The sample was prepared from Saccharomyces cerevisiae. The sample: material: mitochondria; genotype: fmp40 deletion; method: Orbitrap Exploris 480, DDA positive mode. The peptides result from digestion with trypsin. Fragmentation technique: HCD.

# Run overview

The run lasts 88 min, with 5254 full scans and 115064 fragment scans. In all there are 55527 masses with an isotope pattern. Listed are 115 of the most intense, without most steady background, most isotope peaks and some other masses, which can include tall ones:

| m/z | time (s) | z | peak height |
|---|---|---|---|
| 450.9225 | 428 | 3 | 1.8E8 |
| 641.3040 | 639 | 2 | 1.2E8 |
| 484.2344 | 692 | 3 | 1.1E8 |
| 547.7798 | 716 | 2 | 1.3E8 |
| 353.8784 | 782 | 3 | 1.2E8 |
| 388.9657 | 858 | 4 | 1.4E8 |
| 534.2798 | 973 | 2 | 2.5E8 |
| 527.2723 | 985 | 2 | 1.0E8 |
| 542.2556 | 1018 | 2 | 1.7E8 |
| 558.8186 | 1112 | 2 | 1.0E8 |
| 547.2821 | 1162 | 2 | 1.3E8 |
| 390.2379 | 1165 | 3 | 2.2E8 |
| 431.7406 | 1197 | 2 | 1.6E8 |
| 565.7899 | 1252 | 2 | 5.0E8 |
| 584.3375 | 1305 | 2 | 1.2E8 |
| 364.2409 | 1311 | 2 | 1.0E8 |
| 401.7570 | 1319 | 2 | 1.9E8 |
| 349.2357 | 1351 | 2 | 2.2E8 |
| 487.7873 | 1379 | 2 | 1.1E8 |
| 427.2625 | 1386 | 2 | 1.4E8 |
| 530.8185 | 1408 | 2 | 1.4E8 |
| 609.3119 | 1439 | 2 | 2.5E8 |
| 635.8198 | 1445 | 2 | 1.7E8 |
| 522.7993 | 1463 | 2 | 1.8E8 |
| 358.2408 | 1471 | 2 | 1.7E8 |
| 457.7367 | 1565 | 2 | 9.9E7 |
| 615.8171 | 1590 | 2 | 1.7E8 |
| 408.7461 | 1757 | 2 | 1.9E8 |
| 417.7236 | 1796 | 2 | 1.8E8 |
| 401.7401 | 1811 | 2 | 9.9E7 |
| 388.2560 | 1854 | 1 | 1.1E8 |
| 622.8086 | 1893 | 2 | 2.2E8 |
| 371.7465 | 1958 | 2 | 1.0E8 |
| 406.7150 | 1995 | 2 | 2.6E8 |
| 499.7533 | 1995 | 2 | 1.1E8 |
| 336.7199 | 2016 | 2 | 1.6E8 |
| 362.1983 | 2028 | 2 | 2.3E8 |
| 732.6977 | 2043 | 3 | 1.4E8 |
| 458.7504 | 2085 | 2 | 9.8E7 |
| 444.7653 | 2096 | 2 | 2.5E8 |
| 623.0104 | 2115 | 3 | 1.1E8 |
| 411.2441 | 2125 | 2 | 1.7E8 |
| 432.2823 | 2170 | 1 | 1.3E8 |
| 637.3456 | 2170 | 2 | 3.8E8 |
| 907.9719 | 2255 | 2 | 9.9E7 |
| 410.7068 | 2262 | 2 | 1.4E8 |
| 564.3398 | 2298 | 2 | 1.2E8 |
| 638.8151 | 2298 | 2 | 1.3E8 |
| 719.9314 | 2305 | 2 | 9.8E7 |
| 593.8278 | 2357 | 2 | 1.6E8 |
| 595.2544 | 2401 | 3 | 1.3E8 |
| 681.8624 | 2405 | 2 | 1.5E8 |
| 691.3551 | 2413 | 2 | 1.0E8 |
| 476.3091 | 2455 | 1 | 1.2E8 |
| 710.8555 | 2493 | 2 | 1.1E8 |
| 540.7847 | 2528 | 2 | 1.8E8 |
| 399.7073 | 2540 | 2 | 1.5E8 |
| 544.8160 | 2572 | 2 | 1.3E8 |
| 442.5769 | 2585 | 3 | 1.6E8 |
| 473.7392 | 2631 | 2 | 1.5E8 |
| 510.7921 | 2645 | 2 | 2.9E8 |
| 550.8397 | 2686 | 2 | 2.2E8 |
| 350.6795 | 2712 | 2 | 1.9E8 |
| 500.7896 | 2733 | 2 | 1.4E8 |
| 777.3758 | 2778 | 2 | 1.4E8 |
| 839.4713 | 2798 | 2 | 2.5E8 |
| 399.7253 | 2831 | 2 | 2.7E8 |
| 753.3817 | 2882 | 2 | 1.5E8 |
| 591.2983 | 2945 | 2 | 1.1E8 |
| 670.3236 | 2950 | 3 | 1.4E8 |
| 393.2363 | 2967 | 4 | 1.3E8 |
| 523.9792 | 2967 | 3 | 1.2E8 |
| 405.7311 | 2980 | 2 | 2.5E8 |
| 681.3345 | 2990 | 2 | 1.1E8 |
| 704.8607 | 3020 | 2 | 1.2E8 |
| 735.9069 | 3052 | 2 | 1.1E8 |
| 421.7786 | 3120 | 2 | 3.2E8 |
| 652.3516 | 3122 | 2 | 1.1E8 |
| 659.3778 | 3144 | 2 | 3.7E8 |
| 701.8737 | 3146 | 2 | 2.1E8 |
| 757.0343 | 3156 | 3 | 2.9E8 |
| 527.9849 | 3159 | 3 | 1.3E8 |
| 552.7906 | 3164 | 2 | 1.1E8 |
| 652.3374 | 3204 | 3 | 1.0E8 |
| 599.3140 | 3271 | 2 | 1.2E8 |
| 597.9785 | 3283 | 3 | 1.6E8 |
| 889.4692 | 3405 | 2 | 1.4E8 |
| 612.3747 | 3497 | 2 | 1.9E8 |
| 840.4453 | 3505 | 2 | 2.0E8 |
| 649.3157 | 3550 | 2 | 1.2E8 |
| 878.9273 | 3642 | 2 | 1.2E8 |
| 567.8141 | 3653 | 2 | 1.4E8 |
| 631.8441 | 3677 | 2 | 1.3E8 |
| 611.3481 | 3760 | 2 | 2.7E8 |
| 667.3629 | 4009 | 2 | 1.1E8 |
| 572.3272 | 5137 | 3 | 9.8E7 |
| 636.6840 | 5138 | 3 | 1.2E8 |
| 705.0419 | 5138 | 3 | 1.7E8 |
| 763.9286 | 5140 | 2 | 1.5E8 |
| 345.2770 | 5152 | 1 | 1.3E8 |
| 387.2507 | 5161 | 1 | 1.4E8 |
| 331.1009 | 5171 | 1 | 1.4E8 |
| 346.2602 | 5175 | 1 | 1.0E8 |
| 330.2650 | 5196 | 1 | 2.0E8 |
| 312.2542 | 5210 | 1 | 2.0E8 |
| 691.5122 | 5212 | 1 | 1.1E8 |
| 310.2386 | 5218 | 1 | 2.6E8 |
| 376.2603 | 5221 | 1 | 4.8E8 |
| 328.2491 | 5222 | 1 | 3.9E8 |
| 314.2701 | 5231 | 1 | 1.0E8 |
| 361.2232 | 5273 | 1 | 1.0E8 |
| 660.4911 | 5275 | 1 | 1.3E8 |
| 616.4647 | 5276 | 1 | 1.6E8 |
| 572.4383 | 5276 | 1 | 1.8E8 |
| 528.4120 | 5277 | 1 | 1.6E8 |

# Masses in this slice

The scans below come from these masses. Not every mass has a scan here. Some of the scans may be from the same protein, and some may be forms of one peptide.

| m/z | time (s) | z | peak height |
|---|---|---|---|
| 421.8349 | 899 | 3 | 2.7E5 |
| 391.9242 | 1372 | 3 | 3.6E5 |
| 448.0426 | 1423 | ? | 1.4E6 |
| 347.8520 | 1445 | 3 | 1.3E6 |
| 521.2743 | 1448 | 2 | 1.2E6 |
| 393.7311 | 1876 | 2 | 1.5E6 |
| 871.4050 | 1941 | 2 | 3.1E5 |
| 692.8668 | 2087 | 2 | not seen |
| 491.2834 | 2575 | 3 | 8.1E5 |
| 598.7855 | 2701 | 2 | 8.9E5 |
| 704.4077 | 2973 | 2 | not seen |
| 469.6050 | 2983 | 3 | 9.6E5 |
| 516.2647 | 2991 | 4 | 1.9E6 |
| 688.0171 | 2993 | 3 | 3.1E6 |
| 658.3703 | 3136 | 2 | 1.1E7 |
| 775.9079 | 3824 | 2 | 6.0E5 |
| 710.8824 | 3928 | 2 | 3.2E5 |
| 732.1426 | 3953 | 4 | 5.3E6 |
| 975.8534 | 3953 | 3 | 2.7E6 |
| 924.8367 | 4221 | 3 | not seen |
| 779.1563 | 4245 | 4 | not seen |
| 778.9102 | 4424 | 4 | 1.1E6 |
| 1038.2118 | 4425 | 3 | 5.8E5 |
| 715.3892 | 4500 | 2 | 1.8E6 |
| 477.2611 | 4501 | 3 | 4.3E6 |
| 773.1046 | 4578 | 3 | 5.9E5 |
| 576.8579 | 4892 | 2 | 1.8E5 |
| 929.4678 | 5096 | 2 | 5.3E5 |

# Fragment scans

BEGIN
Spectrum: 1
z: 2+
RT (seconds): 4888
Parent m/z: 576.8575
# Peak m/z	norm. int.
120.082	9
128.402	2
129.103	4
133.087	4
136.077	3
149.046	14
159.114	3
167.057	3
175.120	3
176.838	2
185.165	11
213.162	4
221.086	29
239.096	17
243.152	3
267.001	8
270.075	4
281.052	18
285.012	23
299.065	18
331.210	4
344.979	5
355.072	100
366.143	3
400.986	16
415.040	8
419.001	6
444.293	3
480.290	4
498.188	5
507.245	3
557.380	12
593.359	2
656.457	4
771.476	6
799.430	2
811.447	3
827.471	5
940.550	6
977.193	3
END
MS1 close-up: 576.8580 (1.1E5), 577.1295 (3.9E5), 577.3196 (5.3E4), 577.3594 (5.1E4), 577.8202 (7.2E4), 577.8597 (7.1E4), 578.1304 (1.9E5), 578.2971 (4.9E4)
Interpretation: VILSFIGYLK (prob. 90%)
Source protein: Cytochrome b translational activator protein CBS1, mitochondrial (CBS1, P14066)
Fragment ions: 480.290 -> y4, 593.359 -> y5, 827.471 -> y7, 940.550 -> y8, 213.162 -> b2, 129.103 -> y1-H2O, 185.165 -> a2, 120.082 -> imm F, 136.077 -> imm Y

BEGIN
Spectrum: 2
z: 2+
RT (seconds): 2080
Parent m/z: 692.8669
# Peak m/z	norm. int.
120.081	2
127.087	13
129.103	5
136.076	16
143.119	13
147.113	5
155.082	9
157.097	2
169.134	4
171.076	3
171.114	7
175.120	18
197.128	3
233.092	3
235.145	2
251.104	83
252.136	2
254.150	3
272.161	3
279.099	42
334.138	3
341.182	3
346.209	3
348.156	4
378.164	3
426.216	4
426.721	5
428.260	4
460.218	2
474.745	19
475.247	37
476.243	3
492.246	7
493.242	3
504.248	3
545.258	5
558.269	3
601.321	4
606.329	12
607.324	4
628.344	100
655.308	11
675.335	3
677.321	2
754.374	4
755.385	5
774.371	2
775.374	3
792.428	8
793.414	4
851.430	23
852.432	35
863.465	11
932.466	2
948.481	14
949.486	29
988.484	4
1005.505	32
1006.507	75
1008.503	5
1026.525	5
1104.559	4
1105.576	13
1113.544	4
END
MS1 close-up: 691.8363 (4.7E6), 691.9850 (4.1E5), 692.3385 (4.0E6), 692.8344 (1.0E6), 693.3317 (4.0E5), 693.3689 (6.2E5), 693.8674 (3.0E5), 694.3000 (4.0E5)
Interpretation: GITSYAVSPYAQK (prob. 90%)
Source protein: Cytochrome b-c1 complex subunit 8, mitochondrial (QCR8, P08525)
Fragment ions: 147.113 -> y1, 346.209 -> y3, 606.329 -> y5, 792.428 -> y7, 863.465 -> y8, 1026.525 -> y9, 171.114 -> b2, 272.161 -> b3, 129.103 -> y1-H2O, 492.246 -> y4-NH3, 254.150 -> b3-H2O, 341.182 -> b4-H2O, 504.248 -> b5-H2O, 143.119 -> a2, 136.076 -> imm Y

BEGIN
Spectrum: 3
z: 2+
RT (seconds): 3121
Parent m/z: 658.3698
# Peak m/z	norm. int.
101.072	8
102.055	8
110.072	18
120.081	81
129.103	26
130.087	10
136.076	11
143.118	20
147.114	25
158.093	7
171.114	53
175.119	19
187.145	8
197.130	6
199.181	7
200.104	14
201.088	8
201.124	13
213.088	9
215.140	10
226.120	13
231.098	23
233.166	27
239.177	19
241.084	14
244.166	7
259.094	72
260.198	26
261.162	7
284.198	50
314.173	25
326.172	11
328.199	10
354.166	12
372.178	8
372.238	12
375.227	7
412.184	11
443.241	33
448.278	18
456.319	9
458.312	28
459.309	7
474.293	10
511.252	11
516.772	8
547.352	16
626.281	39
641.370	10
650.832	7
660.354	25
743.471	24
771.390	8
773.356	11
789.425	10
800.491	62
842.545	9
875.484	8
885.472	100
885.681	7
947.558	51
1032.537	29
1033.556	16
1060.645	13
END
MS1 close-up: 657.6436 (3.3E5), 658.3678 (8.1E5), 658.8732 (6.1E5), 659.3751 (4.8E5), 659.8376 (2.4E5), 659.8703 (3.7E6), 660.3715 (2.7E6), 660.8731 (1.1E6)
Interpretation: VAIFPQGEVDIK (prob. 99%)
Source protein: Altered inheritance of mitochondria protein 36, mitochondrial (AIM36, Q03798)
Fragment ions: 147.114 -> y1, 260.198 -> y2, 375.227 -> y3, 474.293 -> y4, 660.354 -> y6, 885.472 -> y8, 443.241 -> y8++, 1032.537 -> y9, 516.772 -> y9++, 171.114 -> b2, 284.198 -> b3, 129.103 -> y1-H2O, 130.087 -> y1-NH3, 771.390 -> y7-NH3, 143.118 -> a2, 412.184 -> internal PQGE, 511.252 -> internal PQGEV, 626.281 -> internal PQGEVD, 101.072 -> imm Q, 102.055 -> imm E, 120.081 -> imm F

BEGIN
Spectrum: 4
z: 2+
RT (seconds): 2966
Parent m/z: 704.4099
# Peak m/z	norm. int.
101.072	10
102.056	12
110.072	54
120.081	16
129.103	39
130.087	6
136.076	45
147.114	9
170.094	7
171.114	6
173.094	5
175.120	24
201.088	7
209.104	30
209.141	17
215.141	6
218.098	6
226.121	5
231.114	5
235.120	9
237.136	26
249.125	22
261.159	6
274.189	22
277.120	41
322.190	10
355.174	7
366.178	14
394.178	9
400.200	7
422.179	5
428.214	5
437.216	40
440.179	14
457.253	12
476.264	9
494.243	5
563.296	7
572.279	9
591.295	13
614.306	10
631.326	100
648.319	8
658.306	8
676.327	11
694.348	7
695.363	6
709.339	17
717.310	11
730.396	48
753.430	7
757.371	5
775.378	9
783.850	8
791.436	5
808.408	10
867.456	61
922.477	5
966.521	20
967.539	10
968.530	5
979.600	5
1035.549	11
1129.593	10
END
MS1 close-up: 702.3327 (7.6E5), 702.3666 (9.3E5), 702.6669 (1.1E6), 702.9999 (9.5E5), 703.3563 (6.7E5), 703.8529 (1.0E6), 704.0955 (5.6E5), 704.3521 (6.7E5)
Interpretation: LGEQLIHLEINK with an M+1 precursor (prob. 60%)
Source protein: Cytochrome b translational activator protein CBS1, mitochondrial (CBS1, P14066), if the peptide is right
Fragment ions: 147.114 -> y1, 261.159 -> y2, 753.430 -> y6, 979.600 -> y8, 171.114 -> b2, 428.214 -> b4, 791.436 -> b7, 129.103 -> y1-H2O, 130.087 -> y1-NH3, 101.072 -> imm Q, 102.056 -> imm E, 110.072 -> imm H

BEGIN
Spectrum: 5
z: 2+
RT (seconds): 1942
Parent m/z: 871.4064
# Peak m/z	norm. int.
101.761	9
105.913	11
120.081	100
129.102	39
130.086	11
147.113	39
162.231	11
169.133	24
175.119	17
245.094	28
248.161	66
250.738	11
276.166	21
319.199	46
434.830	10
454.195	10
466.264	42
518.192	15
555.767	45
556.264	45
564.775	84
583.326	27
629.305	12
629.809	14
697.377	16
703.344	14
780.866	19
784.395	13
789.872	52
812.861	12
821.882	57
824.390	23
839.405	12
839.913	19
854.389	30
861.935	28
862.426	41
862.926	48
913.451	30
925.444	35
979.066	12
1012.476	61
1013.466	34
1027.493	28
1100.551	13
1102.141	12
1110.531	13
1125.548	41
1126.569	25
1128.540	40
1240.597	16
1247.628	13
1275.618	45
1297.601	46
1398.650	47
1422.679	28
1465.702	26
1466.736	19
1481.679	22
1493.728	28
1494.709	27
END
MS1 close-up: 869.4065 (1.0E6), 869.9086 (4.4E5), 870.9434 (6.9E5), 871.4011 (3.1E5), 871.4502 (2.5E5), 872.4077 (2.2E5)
Interpretation: VPM(+15.99)TGDLSTGNTFETR (prob. 90%)
Source protein: Cytochrome b translational activator protein CBS1, mitochondrial (CBS1, P14066)
Fragment ions: 175.119 -> y1, 276.166 -> y2, 824.390 -> y7, 925.444 -> y8, 1012.476 -> y9, 1125.548 -> y10, 1240.597 -> y11, 1297.601 -> y12, 1398.650 -> y13, 821.882 -> y15++, 1481.679 -> y14-CH4SO, 789.872 -> y15-CH4SO++, 812.861 -> y15-H2O++, 169.133 -> a2, 839.405 -> p-CH4SO++, 518.192 -> internal PM(+15.99)TGD, 120.081 -> imm F, 839.913 -> p-CH4SO++ M+1

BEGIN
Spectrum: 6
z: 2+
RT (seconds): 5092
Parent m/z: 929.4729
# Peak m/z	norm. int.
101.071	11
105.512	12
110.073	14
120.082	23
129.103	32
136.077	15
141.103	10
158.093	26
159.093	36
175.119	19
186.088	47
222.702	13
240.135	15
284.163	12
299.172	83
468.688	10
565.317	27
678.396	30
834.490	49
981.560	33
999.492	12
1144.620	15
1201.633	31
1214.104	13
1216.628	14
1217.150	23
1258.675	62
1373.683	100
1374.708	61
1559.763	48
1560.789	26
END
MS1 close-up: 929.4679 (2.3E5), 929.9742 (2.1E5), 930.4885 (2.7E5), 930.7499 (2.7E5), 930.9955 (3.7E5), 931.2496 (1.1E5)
Interpretation: NALWN(+0.98)GGYFGVIYQVR (prob. 90%)
Source protein: Mitochondrial 2-oxodicarboxylate carrier 2 (ODC2, Q99297)
Fragment ions: 175.119 -> y1, 565.317 -> y4, 678.396 -> y5, 834.490 -> y7, 981.560 -> y8, 1144.620 -> y9, 1201.633 -> y10, 1258.675 -> y11, 1373.683 -> y12, 1559.763 -> y13, 186.088 -> b2, 299.172 -> b3, 158.093 -> a2, 101.071 -> imm Q, 120.082 -> imm F, 136.077 -> imm Y, 159.093 -> imm W

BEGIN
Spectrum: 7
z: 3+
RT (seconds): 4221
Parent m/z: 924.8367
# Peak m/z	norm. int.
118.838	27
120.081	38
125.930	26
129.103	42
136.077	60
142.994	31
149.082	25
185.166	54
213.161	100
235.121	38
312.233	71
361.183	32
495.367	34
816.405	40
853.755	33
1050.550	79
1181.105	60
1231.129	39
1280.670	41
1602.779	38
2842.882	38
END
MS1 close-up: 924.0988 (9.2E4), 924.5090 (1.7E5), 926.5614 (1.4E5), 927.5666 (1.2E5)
Interpretation: LVVVNFPHSIADATRFENEVSIVSK with an M+1 precursor (prob. 55%)
Source protein: Altered inheritance of mitochondria protein 36, mitochondrial (AIM36, Q03798), if the peptide is right
Fragment ions: 1050.550 -> y19++, 1181.105 -> y21++, 213.161 -> b2, 312.233 -> b3, 129.103 -> y1-H2O, 185.166 -> a2, 235.121 -> internal PH, 120.081 -> imm F

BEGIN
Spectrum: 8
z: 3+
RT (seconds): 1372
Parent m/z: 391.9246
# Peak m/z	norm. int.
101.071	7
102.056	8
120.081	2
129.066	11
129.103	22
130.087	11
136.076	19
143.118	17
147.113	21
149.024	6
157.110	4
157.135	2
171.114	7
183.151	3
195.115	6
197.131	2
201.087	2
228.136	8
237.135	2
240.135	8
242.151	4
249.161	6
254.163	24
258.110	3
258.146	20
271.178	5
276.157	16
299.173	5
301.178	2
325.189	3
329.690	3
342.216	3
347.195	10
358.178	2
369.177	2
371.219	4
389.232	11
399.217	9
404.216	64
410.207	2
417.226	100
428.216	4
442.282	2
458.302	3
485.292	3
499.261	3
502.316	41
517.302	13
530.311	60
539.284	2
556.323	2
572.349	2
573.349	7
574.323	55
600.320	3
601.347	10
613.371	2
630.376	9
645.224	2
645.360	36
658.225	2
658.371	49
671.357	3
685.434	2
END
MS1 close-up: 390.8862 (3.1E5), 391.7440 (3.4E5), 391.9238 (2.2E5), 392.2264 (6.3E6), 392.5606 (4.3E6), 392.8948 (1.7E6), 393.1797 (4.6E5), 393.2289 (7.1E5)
Interpretation: no reliable match

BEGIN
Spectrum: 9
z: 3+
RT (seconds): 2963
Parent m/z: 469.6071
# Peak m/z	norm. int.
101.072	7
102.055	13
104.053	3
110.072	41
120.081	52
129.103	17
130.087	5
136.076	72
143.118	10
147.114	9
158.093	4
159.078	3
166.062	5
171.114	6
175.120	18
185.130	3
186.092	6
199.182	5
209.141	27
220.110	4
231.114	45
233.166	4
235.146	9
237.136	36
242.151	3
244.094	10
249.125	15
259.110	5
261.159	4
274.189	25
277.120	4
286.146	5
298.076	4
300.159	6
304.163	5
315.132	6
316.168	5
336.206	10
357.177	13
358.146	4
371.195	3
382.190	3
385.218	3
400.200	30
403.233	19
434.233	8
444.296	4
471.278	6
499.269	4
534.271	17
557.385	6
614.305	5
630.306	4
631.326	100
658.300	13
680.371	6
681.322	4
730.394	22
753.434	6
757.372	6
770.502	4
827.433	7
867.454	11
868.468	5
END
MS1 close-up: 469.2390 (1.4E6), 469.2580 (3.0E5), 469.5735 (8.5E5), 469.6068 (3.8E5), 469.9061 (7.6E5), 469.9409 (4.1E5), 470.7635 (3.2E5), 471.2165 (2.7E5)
Interpretation: LGEQLIHLEINK (prob. 90%)
Source protein: Cytochrome b translational activator protein CBS1, mitochondrial (CBS1, P14066)
Fragment ions: 147.114 -> y1, 261.159 -> y2, 753.434 -> y6, 171.114 -> b2, 300.159 -> b3, 129.103 -> y1-H2O, 130.087 -> y1-NH3, 143.118 -> a2, 101.072 -> imm Q, 102.055 -> imm E, 110.072 -> imm H

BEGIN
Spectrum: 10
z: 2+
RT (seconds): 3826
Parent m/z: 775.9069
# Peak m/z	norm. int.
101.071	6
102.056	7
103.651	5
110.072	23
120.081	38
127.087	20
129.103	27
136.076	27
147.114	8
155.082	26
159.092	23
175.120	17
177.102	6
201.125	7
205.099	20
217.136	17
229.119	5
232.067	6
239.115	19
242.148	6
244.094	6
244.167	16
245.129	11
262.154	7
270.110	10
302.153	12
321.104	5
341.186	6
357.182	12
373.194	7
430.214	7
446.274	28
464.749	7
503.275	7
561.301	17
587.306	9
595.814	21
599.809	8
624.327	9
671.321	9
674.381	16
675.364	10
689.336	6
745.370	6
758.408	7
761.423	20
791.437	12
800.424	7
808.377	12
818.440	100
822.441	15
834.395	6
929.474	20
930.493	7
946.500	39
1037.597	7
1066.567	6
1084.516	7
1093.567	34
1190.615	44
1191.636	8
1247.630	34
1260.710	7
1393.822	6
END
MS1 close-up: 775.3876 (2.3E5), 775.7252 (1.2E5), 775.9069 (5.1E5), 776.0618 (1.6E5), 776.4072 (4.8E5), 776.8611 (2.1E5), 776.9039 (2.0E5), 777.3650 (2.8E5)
Interpretation: FGVGPFQGSIDASIR (prob. 99%)
Source protein: Tafazzin (TAZ1, Q06510)
Fragment ions: 175.120 -> y1, 446.274 -> y4, 561.301 -> y5, 674.381 -> y6, 761.423 -> y7, 818.440 -> y8, 946.500 -> y9, 1093.567 -> y10, 1190.615 -> y11, 595.814 -> y11++, 1247.630 -> y12, 624.327 -> y12++, 205.099 -> b2, 800.424 -> y8-H2O, 929.474 -> y9-NH3, 464.749 -> y9-H2O++, 587.306 -> b6-H2O, 177.102 -> a2, 127.087 -> internal GP-CO, 155.082 -> internal GP, 201.125 -> internal SI, 217.136 -> internal PF-CO, 229.119 -> internal ID, 245.129 -> internal PF, 302.153 -> internal GPF, 101.071 -> imm Q, 120.081 -> imm F

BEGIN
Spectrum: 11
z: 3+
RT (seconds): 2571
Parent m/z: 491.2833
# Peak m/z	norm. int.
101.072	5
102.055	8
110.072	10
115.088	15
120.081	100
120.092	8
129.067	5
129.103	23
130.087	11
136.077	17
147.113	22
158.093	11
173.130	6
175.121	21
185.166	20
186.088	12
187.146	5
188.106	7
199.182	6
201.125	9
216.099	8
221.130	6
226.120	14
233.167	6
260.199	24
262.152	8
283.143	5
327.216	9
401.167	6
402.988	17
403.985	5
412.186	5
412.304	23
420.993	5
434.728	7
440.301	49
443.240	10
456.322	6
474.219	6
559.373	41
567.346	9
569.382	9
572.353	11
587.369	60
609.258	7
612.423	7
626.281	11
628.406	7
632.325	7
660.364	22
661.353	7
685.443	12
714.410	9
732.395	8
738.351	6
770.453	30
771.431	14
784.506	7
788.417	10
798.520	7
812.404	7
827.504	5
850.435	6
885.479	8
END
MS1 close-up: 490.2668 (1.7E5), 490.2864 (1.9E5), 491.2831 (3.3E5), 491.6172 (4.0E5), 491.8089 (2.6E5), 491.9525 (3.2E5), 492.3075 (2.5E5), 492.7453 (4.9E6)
Compared with scan 3, this peptide measures about 156.10 Da heavier. Shared peaks include scan 3's y1, y2, y6, y8 and y8++. Moved by the same mass: scan 3's b2 to 327.216 (b3 here), b3 to 440.301 (b4 here).
Interpretation: RVAIFPQGEVDIK (prob. 99%)
Source protein: Altered inheritance of mitochondria protein 36, mitochondrial (AIM36, Q03798)
Fragment ions: 147.113 -> y1, 260.199 -> y2, 660.364 -> y6, 788.417 -> y7, 885.479 -> y8, 443.240 -> y8++, 327.216 -> b3, 440.301 -> b4, 587.369 -> b5, 129.103 -> y1-H2O, 130.087 -> y1-NH3, 434.728 -> y8-NH3++, 412.304 -> a4, 559.373 -> a5, 283.143 -> internal PQG, 401.167 -> internal GEVD, 412.186 -> internal PQGE, 626.281 -> internal PQGEVD, 101.072 -> imm Q, 102.055 -> imm E, 120.081 -> imm F

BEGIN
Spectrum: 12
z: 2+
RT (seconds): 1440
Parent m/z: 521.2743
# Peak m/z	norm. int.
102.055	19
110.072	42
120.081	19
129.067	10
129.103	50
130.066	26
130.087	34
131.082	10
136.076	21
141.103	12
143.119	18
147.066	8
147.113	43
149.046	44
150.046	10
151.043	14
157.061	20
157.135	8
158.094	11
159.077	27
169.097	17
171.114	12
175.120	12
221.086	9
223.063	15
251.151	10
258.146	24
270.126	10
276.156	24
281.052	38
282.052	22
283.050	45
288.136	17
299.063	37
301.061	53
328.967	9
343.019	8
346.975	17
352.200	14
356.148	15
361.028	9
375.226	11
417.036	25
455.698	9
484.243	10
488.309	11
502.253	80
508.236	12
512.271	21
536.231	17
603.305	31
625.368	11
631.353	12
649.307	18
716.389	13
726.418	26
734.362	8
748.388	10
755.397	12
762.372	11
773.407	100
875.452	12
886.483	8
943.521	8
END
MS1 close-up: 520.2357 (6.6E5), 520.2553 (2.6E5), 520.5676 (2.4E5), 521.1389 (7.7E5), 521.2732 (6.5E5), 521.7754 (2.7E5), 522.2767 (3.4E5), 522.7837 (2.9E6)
Interpretation: EWTHLVEK (prob. 99%)
Source protein: Tafazzin (TAZ1, Q06510)
Fragment ions: 147.113 -> y1, 276.156 -> y2, 375.226 -> y3, 488.309 -> y4, 625.368 -> y5, 726.418 -> y6, 129.103 -> y1-H2O, 130.087 -> y1-NH3, 258.146 -> y2-H2O, 536.231 -> b4-H2O, 649.307 -> b5-H2O, 748.388 -> b6-H2O, 102.055 -> a1, 288.136 -> a2, 512.271 -> p-H2O++, 352.200 -> internal THL, 110.072 -> imm H

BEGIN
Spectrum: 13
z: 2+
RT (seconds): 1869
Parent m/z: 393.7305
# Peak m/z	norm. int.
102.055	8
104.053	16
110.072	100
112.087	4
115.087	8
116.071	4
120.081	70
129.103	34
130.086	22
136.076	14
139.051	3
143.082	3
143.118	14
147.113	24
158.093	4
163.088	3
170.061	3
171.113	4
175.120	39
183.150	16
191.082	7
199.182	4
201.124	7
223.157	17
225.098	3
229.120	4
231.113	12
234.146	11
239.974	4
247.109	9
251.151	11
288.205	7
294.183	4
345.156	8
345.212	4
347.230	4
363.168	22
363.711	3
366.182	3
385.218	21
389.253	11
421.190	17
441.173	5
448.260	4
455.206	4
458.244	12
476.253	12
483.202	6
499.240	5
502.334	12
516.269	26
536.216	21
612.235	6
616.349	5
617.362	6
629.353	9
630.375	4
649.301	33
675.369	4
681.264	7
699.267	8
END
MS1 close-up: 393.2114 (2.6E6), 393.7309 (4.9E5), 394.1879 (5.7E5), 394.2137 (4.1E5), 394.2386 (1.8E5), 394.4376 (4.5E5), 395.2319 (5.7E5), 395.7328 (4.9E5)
Interpretation: none found

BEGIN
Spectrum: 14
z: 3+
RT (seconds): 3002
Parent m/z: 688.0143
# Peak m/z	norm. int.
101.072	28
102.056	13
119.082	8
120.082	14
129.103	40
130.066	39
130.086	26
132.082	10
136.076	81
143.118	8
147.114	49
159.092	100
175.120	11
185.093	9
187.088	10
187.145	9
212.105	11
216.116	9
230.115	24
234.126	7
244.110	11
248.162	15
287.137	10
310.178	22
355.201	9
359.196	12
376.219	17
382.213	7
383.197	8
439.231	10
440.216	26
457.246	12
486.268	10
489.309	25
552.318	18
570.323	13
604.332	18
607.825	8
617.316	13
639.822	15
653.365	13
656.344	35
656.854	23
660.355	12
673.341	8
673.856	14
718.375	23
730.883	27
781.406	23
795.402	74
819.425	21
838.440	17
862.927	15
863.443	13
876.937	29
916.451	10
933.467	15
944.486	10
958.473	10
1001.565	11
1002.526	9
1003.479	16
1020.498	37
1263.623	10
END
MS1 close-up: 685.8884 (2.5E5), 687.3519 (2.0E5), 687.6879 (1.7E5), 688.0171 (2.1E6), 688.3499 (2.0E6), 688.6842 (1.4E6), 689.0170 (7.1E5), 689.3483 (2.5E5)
Interpretation: TLRDDRYEALLNEYYK (prob. 90%)
Source protein: Altered inheritance of mitochondria protein 36, mitochondrial (AIM36, Q03798)
Fragment ions: 147.114 -> y1, 310.178 -> y2, 486.268 -> b4, 617.316 -> b10++, 673.856 -> b11++, 730.883 -> b12++, 795.402 -> b13++, 876.937 -> b14++, 958.473 -> b15++, 129.103 -> y1-H2O, 130.086 -> y1-NH3, 187.145 -> a2, 102.056 -> imm E, 136.076 -> imm Y

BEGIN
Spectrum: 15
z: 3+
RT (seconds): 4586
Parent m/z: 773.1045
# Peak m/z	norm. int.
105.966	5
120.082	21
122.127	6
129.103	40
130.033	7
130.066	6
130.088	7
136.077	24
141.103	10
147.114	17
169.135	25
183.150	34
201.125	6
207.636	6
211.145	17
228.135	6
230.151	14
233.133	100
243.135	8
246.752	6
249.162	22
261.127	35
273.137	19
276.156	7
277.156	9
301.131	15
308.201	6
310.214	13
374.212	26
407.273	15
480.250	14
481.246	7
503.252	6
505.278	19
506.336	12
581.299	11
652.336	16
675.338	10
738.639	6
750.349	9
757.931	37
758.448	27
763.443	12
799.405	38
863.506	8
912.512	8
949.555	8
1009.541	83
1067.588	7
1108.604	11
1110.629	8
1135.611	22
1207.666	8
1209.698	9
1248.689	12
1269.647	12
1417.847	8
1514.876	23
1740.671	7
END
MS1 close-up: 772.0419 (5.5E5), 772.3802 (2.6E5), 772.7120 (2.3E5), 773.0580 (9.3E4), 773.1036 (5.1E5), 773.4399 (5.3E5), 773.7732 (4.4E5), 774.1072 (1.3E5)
Interpretation: M(+15.99)ILEATKPPIVVPIFATGFEK (prob. 99%)
Source protein: Tafazzin (TAZ1, Q06510)
Fragment ions: 147.114 -> y1, 276.156 -> y2, 480.250 -> y4, 581.299 -> y5, 652.336 -> y6, 799.405 -> y7, 1009.541 -> y9, 505.278 -> y9++, 1108.604 -> y10, 1207.666 -> y11, 1514.876 -> y14, 757.931 -> y14++, 261.127 -> b2, 374.212 -> b3, 503.252 -> b4, 675.338 -> b6, 1110.629 -> b10, 1209.698 -> b11, 129.103 -> y1-H2O, 130.088 -> y1-NH3, 130.066 -> y2-NH3++, 863.506 -> y16-H2O++, 310.214 -> b3-CH4SO, 233.133 -> a2, 183.150 -> internal PI-CO, 211.145 -> internal PI, 230.151 -> internal TK, 243.135 -> internal LE, 308.201 -> internal PPI, 506.336 -> internal PPIVV, 120.082 -> imm F

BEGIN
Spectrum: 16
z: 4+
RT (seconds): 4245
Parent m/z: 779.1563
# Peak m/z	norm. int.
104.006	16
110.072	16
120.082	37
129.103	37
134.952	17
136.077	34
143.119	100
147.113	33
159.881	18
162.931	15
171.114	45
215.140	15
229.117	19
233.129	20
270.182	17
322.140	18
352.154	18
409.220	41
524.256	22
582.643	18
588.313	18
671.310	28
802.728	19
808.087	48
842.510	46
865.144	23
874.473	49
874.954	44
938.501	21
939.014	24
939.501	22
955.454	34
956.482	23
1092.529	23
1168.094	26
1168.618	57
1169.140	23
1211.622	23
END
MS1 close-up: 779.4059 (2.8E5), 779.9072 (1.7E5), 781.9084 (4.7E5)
Interpretation: GITSYAVSPYAQKPLQGIFHNAVFN(+0.98)SFR (prob. 90%)
Source protein: Cytochrome b-c1 complex subunit 8, mitochondrial (QCR8, P08525)
Fragment ions: 409.220 -> y3, 524.256 -> y4, 671.310 -> y5, 955.454 -> y8, 1092.529 -> y9, 938.501 -> y16++, 1168.094 -> y20++, 1211.622 -> y21++, 808.087 -> y21+++, 171.114 -> b2, 143.119 -> a2, 215.140 -> internal IT, 322.140 -> internal SYA, 352.154 -> internal TSY, 588.313 -> internal PYAQK, 110.072 -> imm H, 120.082 -> imm F, 136.077 -> imm Y

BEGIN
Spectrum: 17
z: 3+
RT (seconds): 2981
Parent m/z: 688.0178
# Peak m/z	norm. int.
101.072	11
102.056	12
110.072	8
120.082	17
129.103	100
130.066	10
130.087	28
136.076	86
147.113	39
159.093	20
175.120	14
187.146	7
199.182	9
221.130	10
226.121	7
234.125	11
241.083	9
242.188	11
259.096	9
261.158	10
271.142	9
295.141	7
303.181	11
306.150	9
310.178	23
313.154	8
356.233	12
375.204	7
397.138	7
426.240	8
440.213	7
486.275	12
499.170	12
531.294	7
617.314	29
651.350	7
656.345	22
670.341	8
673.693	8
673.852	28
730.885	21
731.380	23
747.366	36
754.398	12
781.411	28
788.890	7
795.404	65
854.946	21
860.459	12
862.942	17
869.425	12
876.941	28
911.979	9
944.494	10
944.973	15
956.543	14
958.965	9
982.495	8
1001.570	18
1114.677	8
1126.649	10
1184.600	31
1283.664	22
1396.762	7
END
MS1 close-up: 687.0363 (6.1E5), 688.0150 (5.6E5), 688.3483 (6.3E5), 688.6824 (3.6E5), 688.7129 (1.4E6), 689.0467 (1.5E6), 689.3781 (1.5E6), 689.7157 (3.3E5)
The same precursor as scan 14 and at about the same time. Shared peaks include that scan's b4, b10++, b11++, b12++, b13++, b14++, y1 and y2.
Interpretation: TLRDDRYEALLNEYYK (prob. 99%)
Source protein: Altered inheritance of mitochondria protein 36, mitochondrial (AIM36, Q03798)
Fragment ions: 147.113 -> y1, 310.178 -> y2, 731.380 -> y11++, 788.890 -> y12++, 486.275 -> b4, 617.314 -> b10++, 673.852 -> b11++, 730.885 -> b12++, 795.404 -> b13++, 876.941 -> b14++, 129.103 -> y1-H2O, 130.087 -> y1-NH3, 187.146 -> a2, 102.056 -> imm E, 136.076 -> imm Y

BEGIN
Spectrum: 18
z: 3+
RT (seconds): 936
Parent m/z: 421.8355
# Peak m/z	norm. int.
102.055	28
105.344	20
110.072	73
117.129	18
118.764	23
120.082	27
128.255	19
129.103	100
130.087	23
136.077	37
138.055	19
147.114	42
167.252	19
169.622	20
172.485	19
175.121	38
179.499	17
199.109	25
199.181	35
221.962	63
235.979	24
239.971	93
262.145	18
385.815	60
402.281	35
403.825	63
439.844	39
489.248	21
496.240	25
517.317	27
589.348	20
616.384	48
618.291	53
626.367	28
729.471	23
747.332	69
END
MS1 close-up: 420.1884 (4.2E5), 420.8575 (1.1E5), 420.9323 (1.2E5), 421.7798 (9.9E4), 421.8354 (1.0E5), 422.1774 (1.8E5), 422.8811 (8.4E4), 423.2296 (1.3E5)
Interpretation: none found

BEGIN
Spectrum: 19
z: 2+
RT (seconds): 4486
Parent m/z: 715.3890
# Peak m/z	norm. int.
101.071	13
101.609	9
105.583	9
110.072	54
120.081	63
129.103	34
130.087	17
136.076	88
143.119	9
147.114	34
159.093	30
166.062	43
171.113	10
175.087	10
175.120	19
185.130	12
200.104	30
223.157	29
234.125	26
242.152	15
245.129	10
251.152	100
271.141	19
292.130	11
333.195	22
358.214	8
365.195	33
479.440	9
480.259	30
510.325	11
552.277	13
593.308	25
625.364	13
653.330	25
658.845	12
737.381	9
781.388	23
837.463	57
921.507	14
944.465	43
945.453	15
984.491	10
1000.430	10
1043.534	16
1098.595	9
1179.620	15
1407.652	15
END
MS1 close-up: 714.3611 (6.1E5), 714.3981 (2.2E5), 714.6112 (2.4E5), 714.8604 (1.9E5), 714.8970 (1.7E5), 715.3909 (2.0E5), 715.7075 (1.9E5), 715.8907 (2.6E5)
Interpretation: LHNLDPFIFWK (prob. 99%)
Source protein: Large ribosomal subunit protein mL57 (MRPL15, P36523)
Fragment ions: 147.114 -> y1, 333.195 -> y2, 480.259 -> y3, 837.463 -> y6, 1179.620 -> y9, 658.845 -> y10++, 251.152 -> b2, 365.195 -> b3, 593.308 -> b5, 129.103 -> y1-H2O, 130.087 -> y1-NH3, 223.157 -> a2, 245.129 -> internal PF, 358.214 -> internal PFI, 110.072 -> imm H, 120.081 -> imm F, 159.093 -> imm W

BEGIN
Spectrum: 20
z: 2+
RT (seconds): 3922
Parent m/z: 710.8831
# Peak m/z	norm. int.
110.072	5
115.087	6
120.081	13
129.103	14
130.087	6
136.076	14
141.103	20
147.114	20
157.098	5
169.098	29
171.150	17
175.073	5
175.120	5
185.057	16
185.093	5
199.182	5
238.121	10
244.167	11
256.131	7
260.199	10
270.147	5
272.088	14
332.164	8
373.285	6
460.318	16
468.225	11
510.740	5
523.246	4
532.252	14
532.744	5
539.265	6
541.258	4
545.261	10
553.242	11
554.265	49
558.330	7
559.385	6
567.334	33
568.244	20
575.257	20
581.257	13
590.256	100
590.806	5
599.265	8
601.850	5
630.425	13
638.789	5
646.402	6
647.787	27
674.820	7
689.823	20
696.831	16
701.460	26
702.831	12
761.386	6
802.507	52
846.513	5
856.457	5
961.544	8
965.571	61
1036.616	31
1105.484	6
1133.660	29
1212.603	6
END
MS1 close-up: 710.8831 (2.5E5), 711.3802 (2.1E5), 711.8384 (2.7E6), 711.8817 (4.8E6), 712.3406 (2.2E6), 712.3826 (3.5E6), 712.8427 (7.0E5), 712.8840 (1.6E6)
Interpretation: VVNM(+15.99)DSISWLIK (prob. 90%)
Source protein: Cytochrome b translational activator protein CBS1, mitochondrial (CBS1, P14066)
Fragment ions: 147.114 -> y1, 260.199 -> y2, 373.285 -> y3, 646.402 -> y5, 846.513 -> y7, 961.544 -> y8, 575.257 -> b5, 129.103 -> y1-H2O, 130.087 -> y1-NH3, 171.150 -> a2

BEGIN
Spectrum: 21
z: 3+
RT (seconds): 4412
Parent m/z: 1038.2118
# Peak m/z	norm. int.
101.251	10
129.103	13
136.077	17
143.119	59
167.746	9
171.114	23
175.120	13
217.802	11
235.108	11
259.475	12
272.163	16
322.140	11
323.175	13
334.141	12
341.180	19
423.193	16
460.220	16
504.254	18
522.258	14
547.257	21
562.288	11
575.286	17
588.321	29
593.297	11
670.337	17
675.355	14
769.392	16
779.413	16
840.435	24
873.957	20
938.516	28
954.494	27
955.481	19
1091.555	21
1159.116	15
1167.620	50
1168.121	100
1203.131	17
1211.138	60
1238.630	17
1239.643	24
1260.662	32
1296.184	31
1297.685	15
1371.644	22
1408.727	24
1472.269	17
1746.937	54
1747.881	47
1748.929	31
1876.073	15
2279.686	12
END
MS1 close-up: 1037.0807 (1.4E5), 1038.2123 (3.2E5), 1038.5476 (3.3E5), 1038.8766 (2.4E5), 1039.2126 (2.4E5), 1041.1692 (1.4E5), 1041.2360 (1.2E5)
Relative to scan 16, this peptide measures about 0.98 Da lighter. The peaks in common include that scan's b2. Shifted by that mass, divided by the ion's charge: that scan's y5 to 670.337, y9 to 1091.555, y20++ to 1167.620, y21++ to 1211.138.
Interpretation: GITSYAVSPYAQKPLQGIFHNAVFNSFR (prob. 99%)
Source protein: Cytochrome b-c1 complex subunit 8, mitochondrial (QCR8, P08525)
Fragment ions: 175.120 -> y1, 670.337 -> y5, 769.392 -> y6, 840.435 -> y7, 954.494 -> y8, 1091.555 -> y9, 1408.727 -> y12, 1746.937 -> y15, 873.957 -> y15++, 1167.620 -> y20++, 1211.138 -> y21++, 1260.662 -> y22++, 1296.184 -> y23++, 171.114 -> b2, 272.163 -> b3, 522.258 -> b5, 593.297 -> b6, 779.413 -> b8, 1238.630 -> b12, 1159.116 -> y20-NH3++, 341.180 -> b4-H2O, 504.254 -> b5-H2O, 575.286 -> b6-H2O, 675.355 -> b13-NH3++, 143.119 -> a2, 235.108 -> internal YA, 322.140 -> internal SYA, 423.193 -> internal TSYA, 460.220 -> internal PYAQ, 588.321 -> internal PYAQK, 136.077 -> imm Y, 1168.121 -> y20++ M+1, 1239.643 -> b12 M+1

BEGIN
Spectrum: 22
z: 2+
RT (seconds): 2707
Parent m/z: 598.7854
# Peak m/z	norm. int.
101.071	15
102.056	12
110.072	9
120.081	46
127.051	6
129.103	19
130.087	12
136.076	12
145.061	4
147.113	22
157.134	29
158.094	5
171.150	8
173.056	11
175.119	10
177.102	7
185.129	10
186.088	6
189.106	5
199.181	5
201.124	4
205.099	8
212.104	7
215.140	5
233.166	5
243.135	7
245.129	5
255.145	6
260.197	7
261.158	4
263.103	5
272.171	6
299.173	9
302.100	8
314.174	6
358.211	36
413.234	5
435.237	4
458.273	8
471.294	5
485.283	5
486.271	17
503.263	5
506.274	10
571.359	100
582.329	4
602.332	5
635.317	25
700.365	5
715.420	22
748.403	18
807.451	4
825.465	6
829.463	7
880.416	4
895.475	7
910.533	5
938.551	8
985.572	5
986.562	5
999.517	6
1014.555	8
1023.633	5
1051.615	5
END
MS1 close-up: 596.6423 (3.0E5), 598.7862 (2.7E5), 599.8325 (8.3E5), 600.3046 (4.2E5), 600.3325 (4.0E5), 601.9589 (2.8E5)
Interpretation: GDEFLEAYPR (prob. 99%)
Source protein: Tafazzin (TAZ1, Q06510)
Fragment ions: 175.119 -> y1, 272.171 -> y2, 435.237 -> y3, 506.274 -> y4, 635.317 -> y5, 748.403 -> y6, 895.475 -> y7, 173.056 -> b2, 302.100 -> b3, 158.094 -> y1-NH3, 255.145 -> y2-NH3, 145.061 -> a2, 314.174 -> internal LEA, 102.056 -> imm E, 120.081 -> imm F, 136.076 -> imm Y

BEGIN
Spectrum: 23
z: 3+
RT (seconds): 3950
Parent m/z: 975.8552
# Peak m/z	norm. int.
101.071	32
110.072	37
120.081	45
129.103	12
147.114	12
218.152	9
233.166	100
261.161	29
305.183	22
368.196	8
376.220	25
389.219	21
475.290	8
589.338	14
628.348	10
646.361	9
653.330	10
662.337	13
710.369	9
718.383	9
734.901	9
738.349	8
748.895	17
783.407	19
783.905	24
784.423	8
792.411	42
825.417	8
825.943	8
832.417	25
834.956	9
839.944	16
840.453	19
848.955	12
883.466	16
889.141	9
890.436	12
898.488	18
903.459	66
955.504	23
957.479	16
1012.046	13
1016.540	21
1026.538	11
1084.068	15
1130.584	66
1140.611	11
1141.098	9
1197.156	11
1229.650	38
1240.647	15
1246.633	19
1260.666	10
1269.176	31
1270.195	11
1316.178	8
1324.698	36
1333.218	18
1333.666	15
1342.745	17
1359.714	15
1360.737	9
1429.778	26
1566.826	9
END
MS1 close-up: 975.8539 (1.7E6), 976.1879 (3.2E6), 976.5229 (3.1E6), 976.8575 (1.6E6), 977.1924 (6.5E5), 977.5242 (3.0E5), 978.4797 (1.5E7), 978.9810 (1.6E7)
Interpretation: FIQGSLLDKEDLHSLVNIANENVASAK (prob. 99%)
Source protein: Large ribosomal subunit protein mL57 (MRPL15, P36523)
Fragment ions: 147.114 -> y1, 218.152 -> y2, 305.183 -> y3, 376.220 -> y4, 475.290 -> y5, 589.338 -> y6, 718.383 -> y7, 832.417 -> y8, 903.459 -> y9, 1016.540 -> y10, 1130.584 -> y11, 1229.650 -> y12, 1342.745 -> y13, 1429.778 -> y14, 1566.826 -> y15, 783.905 -> y15++, 840.453 -> y16++, 1026.538 -> y19++, 1084.068 -> y20++, 1140.611 -> y21++, 1197.156 -> y22++, 1240.647 -> y23++, 1269.176 -> y24++, 1333.218 -> y25++, 889.141 -> y25+++, 261.161 -> b2, 389.219 -> b3, 646.361 -> b6, 1246.633 -> b11, 1359.714 -> b12, 748.895 -> b13++, 792.411 -> b14++, 848.955 -> b15++, 898.488 -> b16++, 955.504 -> b17++, 1012.046 -> b18++, 129.103 -> y1-H2O, 1324.698 -> y13-H2O, 1260.666 -> y24-NH3++, 628.348 -> b6-H2O, 783.407 -> b14-H2O++, 839.944 -> b15-H2O++, 233.166 -> a2, 101.071 -> imm Q, 110.072 -> imm H, 120.081 -> imm F

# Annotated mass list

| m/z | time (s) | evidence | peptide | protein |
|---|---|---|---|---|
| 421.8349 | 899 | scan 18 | not assigned | - |
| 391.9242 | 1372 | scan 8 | not assigned | - |
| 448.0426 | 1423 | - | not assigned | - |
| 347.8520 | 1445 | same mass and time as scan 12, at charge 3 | EWTHLVEK | TAZ1 |
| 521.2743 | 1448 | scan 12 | EWTHLVEK | TAZ1 |
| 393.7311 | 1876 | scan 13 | not assigned | - |
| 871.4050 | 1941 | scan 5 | VPM(+15.99)TGDLSTGNTFETR | CBS1 |
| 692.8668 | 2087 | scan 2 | GITSYAVSPYAQK | QCR8 |
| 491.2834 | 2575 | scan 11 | RVAIFPQGEVDIK | AIM36 |
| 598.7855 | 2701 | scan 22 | GDEFLEAYPR | TAZ1 |
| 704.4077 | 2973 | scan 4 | LGEQLIHLEINK with an M+1 precursor (uncertain) | CBS1, if the peptide is right |
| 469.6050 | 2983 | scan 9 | LGEQLIHLEINK | CBS1 |
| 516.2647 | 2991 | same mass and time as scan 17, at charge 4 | TLRDDRYEALLNEYYK | AIM36 |
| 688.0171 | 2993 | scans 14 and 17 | TLRDDRYEALLNEYYK | AIM36 |
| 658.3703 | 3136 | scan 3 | VAIFPQGEVDIK | AIM36 |
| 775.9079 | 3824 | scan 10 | FGVGPFQGSIDASIR | TAZ1 |
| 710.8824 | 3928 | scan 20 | VVNM(+15.99)DSISWLIK | CBS1 |
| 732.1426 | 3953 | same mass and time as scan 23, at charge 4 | FIQGSLLDKEDLHSLVNIANENVASAK | MRPL15 |
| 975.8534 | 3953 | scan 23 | FIQGSLLDKEDLHSLVNIANENVASAK | MRPL15 |
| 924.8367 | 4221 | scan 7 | LVVVNFPHSIADATRFENEVSIVSK with an M+1 precursor (uncertain) | AIM36, if the peptide is right |
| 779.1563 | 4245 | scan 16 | GITSYAVSPYAQKPLQGIFHNAVFN(+0.98)SFR | QCR8 |
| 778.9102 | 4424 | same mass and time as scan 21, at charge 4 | GITSYAVSPYAQKPLQGIFHNAVFNSFR | QCR8 |
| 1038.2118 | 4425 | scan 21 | GITSYAVSPYAQKPLQGIFHNAVFNSFR | QCR8 |
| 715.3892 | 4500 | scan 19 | LHNLDPFIFWK | MRPL15 |
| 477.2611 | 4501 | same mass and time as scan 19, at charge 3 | LHNLDPFIFWK | MRPL15 |
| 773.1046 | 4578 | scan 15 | M(+15.99)ILEATKPPIVVPIFATGFEK | TAZ1 |
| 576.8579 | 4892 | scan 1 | VILSFIGYLK | CBS1 |
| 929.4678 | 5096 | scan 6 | NALWN(+0.98)GGYFGVIYQVR | ODC2 |

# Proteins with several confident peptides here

- Scans 1, 5, 9 and 20: 4 peptides of Cytochrome b translational activator protein CBS1, mitochondrial (CBS1, P14066). These scans cover residues 77-92, 99-110, 140-151 and 189-198 of its 229 residues. Scan 4 may belong here too.
- Scans 2, 16 and 21: 2 peptides of Cytochrome b-c1 complex subunit 8, mitochondrial (QCR8, P08525). These scans cover residues 23-50 of its 94 residues.
- Scans 3, 11, 14 and 17: 3 peptides of Altered inheritance of mitochondria protein 36, mitochondrial (AIM36, Q03798). These scans cover residues 106-118 and 157-172 of its 255 residues. Scan 7 may belong here too.
- Scans 10, 12, 15 and 22: 4 peptides of Tafazzin (TAZ1, Q06510). These scans cover residues 10-19, 132-146, 213-233 and 275-282 of its 381 residues.
- Scans 19 and 23: 2 peptides of Large ribosomal subunit protein mL57 (MRPL15, P36523). These scans cover residues 165-175 and 215-241 of its 253 residues.